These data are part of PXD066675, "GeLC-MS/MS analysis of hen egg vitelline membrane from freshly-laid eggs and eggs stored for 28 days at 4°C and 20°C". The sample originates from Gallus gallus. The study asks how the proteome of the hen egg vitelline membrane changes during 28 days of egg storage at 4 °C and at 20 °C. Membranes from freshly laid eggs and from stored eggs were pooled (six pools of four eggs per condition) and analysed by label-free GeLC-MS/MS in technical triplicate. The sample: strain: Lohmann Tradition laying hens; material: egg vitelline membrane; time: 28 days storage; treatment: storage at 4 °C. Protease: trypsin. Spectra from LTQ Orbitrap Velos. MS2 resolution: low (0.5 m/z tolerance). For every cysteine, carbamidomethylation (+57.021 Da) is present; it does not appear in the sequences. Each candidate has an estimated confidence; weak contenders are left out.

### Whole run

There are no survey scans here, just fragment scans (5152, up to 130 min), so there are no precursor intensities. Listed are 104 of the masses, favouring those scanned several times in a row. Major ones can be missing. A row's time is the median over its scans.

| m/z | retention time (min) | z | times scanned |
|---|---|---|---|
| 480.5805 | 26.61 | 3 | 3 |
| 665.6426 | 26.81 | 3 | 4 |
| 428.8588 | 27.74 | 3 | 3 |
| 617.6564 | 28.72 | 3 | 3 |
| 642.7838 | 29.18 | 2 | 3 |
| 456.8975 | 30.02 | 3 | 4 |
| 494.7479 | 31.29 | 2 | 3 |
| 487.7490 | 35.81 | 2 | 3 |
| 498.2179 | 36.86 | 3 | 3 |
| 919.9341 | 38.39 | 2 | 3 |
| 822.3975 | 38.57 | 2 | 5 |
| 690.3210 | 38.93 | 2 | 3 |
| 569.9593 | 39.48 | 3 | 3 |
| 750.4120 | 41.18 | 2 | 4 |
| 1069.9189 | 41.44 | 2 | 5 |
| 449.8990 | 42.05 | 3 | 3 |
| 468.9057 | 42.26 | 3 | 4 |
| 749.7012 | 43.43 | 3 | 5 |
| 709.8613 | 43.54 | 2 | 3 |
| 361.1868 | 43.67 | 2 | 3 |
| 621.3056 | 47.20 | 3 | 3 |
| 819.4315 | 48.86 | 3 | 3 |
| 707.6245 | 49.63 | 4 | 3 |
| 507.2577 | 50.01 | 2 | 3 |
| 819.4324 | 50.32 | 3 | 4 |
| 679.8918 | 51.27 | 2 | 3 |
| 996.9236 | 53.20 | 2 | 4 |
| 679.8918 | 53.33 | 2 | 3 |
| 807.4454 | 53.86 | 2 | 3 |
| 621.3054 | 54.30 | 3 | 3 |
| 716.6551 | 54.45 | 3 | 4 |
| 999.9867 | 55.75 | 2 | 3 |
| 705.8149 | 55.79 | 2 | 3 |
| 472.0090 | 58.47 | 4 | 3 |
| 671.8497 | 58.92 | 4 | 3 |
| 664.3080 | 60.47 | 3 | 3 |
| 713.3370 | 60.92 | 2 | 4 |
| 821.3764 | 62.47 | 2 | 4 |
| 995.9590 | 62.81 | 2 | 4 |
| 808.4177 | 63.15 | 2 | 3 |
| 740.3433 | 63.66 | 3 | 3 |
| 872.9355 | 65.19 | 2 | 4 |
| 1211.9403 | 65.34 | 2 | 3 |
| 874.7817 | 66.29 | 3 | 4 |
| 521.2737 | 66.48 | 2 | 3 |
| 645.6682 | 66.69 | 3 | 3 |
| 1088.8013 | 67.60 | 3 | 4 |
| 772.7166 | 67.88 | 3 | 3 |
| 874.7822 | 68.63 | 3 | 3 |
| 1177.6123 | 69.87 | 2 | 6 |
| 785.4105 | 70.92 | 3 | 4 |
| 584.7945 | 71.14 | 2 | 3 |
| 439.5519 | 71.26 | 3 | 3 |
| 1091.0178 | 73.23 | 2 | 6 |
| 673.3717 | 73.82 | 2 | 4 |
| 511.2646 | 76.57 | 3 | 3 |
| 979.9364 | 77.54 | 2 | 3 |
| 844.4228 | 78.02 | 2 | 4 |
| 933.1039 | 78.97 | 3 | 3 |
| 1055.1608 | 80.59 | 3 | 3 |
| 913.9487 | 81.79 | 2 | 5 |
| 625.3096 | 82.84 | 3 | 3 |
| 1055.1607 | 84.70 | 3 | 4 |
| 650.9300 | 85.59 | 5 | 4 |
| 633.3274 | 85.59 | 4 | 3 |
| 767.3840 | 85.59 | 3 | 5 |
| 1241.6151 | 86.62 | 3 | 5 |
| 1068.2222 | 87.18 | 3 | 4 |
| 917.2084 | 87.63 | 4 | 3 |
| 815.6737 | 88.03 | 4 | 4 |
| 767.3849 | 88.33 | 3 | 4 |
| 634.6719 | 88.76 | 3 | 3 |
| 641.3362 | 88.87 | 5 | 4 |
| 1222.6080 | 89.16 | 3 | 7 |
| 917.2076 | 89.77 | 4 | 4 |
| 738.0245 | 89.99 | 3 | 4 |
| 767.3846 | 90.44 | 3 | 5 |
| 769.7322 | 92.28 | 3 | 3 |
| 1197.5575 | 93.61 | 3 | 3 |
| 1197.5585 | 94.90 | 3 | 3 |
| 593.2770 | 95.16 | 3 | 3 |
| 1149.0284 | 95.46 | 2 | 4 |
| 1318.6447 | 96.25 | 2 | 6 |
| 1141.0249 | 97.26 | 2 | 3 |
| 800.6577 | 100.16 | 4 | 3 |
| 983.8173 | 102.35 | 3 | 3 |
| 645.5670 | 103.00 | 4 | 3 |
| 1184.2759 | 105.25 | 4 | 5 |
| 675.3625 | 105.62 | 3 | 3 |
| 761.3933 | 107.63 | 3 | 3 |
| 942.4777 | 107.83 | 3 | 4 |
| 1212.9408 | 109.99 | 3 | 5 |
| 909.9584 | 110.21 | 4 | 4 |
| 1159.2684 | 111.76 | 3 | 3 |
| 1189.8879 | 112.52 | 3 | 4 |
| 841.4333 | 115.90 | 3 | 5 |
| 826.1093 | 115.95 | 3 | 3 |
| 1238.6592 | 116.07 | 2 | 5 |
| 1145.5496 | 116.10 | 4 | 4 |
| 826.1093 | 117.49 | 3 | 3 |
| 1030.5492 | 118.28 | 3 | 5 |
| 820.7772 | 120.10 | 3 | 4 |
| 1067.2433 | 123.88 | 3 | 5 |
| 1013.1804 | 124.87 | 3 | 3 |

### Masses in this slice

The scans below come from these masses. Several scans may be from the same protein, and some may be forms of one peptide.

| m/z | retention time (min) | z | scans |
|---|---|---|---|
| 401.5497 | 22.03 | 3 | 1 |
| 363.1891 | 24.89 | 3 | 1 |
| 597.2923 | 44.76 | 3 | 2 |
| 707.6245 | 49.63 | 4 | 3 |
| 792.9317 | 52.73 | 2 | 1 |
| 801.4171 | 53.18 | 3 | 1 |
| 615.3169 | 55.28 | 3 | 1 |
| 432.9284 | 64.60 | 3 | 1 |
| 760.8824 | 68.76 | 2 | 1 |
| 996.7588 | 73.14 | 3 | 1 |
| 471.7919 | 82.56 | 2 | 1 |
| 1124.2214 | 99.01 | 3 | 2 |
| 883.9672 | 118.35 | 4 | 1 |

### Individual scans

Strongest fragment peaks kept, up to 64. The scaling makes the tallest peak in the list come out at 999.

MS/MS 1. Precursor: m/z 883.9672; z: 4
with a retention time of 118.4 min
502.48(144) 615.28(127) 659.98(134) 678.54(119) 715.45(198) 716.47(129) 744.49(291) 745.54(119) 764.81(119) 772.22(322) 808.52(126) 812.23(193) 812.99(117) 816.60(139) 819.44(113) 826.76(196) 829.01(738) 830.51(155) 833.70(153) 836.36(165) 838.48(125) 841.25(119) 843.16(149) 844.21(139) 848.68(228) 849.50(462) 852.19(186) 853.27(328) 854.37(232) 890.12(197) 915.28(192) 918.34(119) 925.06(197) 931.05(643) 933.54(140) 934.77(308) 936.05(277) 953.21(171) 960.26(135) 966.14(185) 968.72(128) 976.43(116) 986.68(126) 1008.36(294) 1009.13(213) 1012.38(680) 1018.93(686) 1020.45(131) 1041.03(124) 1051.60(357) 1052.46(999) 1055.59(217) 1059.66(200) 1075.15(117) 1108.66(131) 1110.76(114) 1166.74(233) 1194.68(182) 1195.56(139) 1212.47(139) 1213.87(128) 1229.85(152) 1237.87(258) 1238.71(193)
Assignments:
772.22  y13²⁺
934.77  y16²⁺
1008.36  y17²⁺
1051.60  y18²⁺
1237.87  y22²⁺
849.50  y23³⁺
502.48  b4
744.49  b6
1059.66  b9
659.98  b12²⁺
833.70  b15²⁺
890.12  b16²⁺
1052.46  b19²⁺
745.54  b6 isotope
Assignment: M(ox)KILELPFASGDLSM(ox)LVLLPDEVSDLERIEK [highly likely]

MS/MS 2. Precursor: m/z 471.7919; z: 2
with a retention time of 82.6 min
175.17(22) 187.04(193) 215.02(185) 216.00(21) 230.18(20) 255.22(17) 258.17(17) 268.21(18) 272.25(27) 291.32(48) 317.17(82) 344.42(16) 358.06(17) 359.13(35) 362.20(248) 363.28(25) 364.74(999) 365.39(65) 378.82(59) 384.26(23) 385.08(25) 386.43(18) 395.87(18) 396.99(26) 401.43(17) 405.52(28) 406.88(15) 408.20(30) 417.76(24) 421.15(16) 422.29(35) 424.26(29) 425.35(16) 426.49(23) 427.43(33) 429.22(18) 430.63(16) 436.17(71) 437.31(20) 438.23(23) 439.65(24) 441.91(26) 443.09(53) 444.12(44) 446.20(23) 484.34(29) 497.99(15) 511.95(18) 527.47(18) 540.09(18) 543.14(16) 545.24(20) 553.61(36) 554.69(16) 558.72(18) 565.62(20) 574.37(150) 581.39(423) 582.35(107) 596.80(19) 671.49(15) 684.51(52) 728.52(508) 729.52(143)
Assignments:
175.17  y1
272.25  y2
484.34  y4
581.39  y5
728.52  y6
364.74  y6²⁺
215.02  b2
362.20  b3
187.04  a2
363.28  b3 isotope
582.35  y5 isotope
729.52  y6 isotope
Assignment: TIFPVLPR [almost certain]

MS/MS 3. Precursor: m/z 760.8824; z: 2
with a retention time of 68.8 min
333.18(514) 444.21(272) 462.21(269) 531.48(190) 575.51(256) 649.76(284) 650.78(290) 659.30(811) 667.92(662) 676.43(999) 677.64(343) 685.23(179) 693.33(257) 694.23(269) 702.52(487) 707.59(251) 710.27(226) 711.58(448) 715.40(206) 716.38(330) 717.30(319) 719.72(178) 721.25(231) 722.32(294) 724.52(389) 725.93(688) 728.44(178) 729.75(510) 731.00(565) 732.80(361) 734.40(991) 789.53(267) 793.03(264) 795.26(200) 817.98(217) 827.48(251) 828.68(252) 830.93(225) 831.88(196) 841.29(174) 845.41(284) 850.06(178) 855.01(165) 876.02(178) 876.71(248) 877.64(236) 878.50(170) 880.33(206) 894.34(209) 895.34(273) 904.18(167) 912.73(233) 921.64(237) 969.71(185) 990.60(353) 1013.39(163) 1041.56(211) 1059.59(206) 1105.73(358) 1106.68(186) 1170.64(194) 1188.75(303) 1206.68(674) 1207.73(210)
Assignments:
333.18  y2
462.21  y3
575.51  y4
676.43  y5
789.53  y6
876.71  y7
990.60  y8
1105.73  y9
1206.68  y10
667.92  y11²⁺
711.58  y12²⁺
531.48  b5
845.41  b8
1059.59  b10
1188.75  b11
444.21  y3-H2O
715.40  b7-NH3
827.48  b8-H2O
1041.56  b10-H2O
1170.64  b11-H2O
1106.68  y9 isotope
1207.73  y10 isotope
Assignment: VSQTDNSITLEWK [almost certain]

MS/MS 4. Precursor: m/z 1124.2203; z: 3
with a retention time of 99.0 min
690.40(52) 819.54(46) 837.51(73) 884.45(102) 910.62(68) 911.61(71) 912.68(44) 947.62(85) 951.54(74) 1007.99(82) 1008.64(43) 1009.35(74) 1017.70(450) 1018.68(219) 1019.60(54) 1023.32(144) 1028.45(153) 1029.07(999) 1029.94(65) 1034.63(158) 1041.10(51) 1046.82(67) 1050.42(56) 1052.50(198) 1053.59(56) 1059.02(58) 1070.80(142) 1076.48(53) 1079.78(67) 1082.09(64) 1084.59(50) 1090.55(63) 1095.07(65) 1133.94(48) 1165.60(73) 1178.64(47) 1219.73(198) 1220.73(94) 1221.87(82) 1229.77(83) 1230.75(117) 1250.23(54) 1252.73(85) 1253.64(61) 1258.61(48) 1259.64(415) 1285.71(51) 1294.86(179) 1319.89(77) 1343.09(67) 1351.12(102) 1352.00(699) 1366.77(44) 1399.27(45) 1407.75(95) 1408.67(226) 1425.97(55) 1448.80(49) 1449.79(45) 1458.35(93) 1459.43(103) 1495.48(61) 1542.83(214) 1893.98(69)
Assignments:
690.40  y6
819.54  y7
1017.70  y9
1219.73  y11
1007.99  y18²⁺
1258.61  y23²⁺
1351.12  y25²⁺
1407.75  y26²⁺
1458.35  y27²⁺
1052.50  y30³⁺
1076.48  b21²⁺
837.51  b9-H2O
884.45  a10
1018.68  y9 isotope
1220.73  y11 isotope
Assignment: ESAPATINAGTDLDNPKDLEVSDPTETTLSLR [highly likely]

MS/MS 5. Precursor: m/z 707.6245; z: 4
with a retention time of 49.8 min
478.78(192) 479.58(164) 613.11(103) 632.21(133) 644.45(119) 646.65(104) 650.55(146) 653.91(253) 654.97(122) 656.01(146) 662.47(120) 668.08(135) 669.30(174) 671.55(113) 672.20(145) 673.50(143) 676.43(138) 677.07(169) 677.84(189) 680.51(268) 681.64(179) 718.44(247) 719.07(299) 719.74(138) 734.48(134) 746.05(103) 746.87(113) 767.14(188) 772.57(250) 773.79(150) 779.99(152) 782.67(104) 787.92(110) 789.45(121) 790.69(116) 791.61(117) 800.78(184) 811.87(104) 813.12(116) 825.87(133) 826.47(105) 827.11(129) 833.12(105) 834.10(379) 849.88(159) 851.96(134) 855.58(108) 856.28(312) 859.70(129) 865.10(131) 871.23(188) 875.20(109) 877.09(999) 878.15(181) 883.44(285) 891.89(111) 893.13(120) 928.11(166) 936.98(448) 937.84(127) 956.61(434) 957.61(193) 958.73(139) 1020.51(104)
Assignments:
772.57  y8
956.61  y10
782.67  y16²⁺
834.10  y25³⁺
877.09  y26³⁺
676.43  b6
789.45  b7
936.98  b18²⁺
718.44  y15²⁺ or y22³⁺
957.61  y10 isotope
Assignment: AKETVM(ox)LGAFISKPSASHPSGSGTVVPR [highly likely]

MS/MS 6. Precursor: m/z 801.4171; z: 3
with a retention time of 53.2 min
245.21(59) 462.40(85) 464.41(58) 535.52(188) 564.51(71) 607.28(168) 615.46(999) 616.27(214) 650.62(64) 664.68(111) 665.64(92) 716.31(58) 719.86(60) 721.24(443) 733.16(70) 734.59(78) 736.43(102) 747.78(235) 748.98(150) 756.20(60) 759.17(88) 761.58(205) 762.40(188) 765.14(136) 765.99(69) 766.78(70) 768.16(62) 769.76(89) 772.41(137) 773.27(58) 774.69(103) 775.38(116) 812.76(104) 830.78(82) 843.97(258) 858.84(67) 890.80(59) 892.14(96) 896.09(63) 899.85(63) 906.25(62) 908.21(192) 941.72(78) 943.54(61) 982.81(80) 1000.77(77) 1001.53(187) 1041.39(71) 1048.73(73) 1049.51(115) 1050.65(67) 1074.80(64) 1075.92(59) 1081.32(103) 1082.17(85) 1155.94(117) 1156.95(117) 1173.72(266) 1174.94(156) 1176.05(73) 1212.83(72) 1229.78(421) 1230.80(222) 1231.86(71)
Assignments:
462.40  y4
1229.78  y11
615.46  y11²⁺
664.68  y12²⁺
908.21  y16²⁺
464.41  b8²⁺
1173.72  b10
1001.53  y9-NH3
1230.80  y11 isotope
Assignment: ELCGKEIPFVPNQGQKDTITK [highly likely]

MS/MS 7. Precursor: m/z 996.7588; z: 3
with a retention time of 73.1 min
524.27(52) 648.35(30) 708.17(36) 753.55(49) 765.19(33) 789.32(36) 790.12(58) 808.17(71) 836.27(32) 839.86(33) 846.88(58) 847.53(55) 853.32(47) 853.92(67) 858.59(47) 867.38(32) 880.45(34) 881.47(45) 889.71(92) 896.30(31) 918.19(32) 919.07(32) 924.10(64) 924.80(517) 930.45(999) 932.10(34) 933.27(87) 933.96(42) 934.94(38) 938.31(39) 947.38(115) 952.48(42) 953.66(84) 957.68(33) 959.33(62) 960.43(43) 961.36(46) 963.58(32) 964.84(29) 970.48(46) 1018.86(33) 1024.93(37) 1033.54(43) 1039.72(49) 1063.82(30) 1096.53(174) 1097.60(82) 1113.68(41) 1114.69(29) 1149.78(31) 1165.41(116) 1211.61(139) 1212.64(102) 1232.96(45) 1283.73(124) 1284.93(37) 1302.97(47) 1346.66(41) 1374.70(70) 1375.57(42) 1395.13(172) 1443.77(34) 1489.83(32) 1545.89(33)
Assignments: no assignments
Assignment: no reliable match

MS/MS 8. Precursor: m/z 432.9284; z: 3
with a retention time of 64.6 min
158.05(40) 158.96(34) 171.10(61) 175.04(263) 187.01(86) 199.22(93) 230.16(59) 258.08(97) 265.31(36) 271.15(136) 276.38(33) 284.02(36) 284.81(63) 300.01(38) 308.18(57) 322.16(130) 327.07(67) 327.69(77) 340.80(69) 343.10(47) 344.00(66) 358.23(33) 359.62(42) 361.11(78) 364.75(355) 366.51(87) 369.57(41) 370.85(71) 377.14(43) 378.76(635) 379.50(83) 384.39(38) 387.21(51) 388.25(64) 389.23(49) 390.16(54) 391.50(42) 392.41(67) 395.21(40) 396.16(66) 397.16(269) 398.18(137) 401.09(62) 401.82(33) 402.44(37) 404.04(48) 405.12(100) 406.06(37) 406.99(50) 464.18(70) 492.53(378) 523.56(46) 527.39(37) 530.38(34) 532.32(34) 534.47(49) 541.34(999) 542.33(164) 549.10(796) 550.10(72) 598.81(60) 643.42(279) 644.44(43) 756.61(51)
Assignments:
541.34  y5
271.15  y5²⁺
492.53  y9²⁺
549.10  y10²⁺
530.38  b5
643.42  b6
322.16  b6²⁺
378.76  b7²⁺
542.33  y5 isotope
644.44  b6 isotope
Assignment: KALGCIIPSLPK [almost certain]

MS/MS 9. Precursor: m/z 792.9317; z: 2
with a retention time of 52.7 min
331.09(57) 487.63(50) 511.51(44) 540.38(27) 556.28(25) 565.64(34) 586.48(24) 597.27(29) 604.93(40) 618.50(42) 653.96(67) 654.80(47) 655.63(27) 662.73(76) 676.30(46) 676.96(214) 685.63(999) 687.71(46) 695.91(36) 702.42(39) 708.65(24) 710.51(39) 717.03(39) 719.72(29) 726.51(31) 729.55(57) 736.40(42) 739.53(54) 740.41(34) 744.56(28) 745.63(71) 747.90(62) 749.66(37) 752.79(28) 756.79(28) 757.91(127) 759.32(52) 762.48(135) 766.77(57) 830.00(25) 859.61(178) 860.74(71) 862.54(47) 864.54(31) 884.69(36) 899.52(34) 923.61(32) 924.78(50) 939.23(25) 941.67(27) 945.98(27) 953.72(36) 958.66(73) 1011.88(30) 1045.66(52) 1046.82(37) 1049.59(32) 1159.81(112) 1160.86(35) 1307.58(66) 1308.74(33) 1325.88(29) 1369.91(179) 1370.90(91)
Assignments:
586.48  y6
859.61  y9
958.66  y10
1045.66  y11
1159.81  y12
1369.91  y14
685.63  y14²⁺
540.38  b5
726.51  b7
941.67  y10-NH3
860.74  y9 isotope
1046.82  y11 isotope
1160.86  y12 isotope
1370.90  y14 isotope
Assignment: SQPINSVATTVVGSPK [almost certain]

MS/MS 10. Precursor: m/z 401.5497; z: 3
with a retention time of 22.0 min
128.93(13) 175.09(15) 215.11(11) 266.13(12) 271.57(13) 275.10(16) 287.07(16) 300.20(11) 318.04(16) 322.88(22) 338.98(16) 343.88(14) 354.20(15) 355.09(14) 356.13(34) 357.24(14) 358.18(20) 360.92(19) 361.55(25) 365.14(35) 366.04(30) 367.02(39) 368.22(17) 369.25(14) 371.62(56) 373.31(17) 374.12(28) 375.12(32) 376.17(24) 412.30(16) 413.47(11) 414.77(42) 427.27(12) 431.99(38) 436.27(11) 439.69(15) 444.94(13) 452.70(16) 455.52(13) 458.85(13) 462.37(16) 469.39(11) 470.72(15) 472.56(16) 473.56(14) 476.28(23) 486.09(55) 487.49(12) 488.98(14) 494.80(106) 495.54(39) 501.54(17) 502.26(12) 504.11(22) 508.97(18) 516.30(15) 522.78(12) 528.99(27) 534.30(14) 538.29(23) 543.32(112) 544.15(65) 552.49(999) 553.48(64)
Assignments:
414.77  y7²⁺
494.80  y8²⁺
552.49  y9²⁺
375.12  b3
528.99  b9²⁺
543.32  y9-H2O²⁺
358.18  b3-NH3
Assignment: VN(deam)CVGLFHKK [almost certain]

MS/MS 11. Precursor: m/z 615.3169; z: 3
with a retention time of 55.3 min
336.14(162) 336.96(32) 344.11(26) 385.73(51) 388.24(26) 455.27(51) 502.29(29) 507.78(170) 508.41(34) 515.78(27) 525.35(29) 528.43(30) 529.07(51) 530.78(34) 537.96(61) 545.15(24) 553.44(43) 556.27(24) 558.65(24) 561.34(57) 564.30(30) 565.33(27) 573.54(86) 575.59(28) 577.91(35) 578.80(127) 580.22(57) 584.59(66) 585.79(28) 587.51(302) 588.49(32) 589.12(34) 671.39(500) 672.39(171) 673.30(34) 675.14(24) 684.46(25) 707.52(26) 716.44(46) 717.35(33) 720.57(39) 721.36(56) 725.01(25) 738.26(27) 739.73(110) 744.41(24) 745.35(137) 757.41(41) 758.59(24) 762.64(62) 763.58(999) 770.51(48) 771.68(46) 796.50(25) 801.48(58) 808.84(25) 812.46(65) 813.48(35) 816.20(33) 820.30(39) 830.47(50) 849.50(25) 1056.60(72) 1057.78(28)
Assignments:
671.39  y6
336.14  y6²⁺
770.51  y7
507.78  y9²⁺
830.47  b7
587.51  b10²⁺
672.39  y6 isotope
Assignment: ELCGKEIPFVPNQGQK [almost certain]

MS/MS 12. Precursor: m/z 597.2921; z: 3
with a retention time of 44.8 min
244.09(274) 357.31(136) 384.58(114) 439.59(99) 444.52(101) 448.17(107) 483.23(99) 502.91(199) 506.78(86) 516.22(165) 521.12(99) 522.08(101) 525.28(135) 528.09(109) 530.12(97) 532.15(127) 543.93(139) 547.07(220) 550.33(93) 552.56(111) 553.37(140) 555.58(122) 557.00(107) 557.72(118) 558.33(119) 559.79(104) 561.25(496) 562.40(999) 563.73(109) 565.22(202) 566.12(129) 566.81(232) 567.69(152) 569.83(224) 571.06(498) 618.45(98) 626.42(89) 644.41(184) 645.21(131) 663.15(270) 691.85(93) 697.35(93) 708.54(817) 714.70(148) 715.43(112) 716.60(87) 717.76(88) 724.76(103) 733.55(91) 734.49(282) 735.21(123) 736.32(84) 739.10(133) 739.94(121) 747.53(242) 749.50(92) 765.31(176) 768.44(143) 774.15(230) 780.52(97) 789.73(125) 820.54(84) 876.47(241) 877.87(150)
Assignments:
357.31  y3
618.45  y5
747.53  y6
876.47  y7
502.91  y8²⁺
715.43  b6
483.23  b4-H2O
697.35  b6-H2O
708.54  b12-H2O²⁺
244.09  b2 or y2
774.15  y13²⁺ or b13²⁺
Assignment: ENEKVDAQEENFLPK [almost certain]

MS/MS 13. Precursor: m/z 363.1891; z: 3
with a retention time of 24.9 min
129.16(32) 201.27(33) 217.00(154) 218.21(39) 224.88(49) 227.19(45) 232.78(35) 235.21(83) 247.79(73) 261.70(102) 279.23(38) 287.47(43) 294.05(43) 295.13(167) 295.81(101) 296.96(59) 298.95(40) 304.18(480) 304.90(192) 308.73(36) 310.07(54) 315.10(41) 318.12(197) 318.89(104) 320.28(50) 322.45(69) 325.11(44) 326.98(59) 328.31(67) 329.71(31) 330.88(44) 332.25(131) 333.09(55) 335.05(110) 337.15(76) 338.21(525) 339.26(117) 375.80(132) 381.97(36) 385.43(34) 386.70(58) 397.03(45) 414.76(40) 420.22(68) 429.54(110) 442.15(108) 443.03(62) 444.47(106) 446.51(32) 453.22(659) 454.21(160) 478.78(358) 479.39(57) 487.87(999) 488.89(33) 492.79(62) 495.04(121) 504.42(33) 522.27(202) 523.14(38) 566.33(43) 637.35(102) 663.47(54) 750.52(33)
Assignments:
453.22  y3
566.33  y4
663.47  y5
332.25  y5²⁺
444.47  y7²⁺
487.87  y8²⁺
201.27  b2
522.27  b5
261.70  b5²⁺
318.12  b6²⁺
478.78  y8-H2O²⁺
338.21  y2 or b3
375.80  y6²⁺ or b7²⁺
454.21  y3 isotope
523.14  b5 isotope
Assignment: ISHSPLDYR [almost certain]

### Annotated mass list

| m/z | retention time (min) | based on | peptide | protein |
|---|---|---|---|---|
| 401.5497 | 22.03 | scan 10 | VN(deam)CVGLFHKK | Chicken beta-microseminoprotein-like 3 (A0A8M0FGD4) |
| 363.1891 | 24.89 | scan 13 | ISHSPLDYR | SEMA3C |
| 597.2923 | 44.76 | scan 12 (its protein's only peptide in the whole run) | ENEKVDAQEENFLPK | SULF2 (rests on one peptide) |
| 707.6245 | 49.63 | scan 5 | AKETVM(ox)LGAFISKPSASHPSGSGTVVPR | Long intergenic non-protein coding RNA 954 (A0A8V0XAA5) |
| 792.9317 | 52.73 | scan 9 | SQPINSVATTVVGSPK | TNC |
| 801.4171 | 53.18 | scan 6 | ELCGKEIPFVPNQGQKDTITK | A2ML1 |
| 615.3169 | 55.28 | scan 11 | ELCGKEIPFVPNQGQK | A2ML1 |
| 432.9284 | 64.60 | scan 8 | KALGCIIPSLPK | A2ML1 |
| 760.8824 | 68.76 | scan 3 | VSQTDNSITLEWK | TNC |
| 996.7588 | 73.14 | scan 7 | unknown | - |
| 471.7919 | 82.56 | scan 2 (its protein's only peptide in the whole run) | TIFPVLPR | SLC5A6 (rests on one peptide) |
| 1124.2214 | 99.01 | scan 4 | ESAPATINAGTDLDNPKDLEVSDPTETTLSLR | TNC |
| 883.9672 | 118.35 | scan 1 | M(ox)KILELPFASGDLSM(ox)LVLLPDEVSDLERIEK | OVALX |

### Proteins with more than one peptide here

- Scans 3, 4 and 9: 3 peptides of Tenascin (TNC, P10039). These scans cover residues 873-885, 944-975 and 1306-1321 of its 1808 residues.
- Scans 6, 8 and 11: 3 peptides of Alpha-2-macroglobulin like 1 (A2ML1, A0A8V0ZQ48). These scans cover residues 453-473 and 694-705 of its 1028 residues.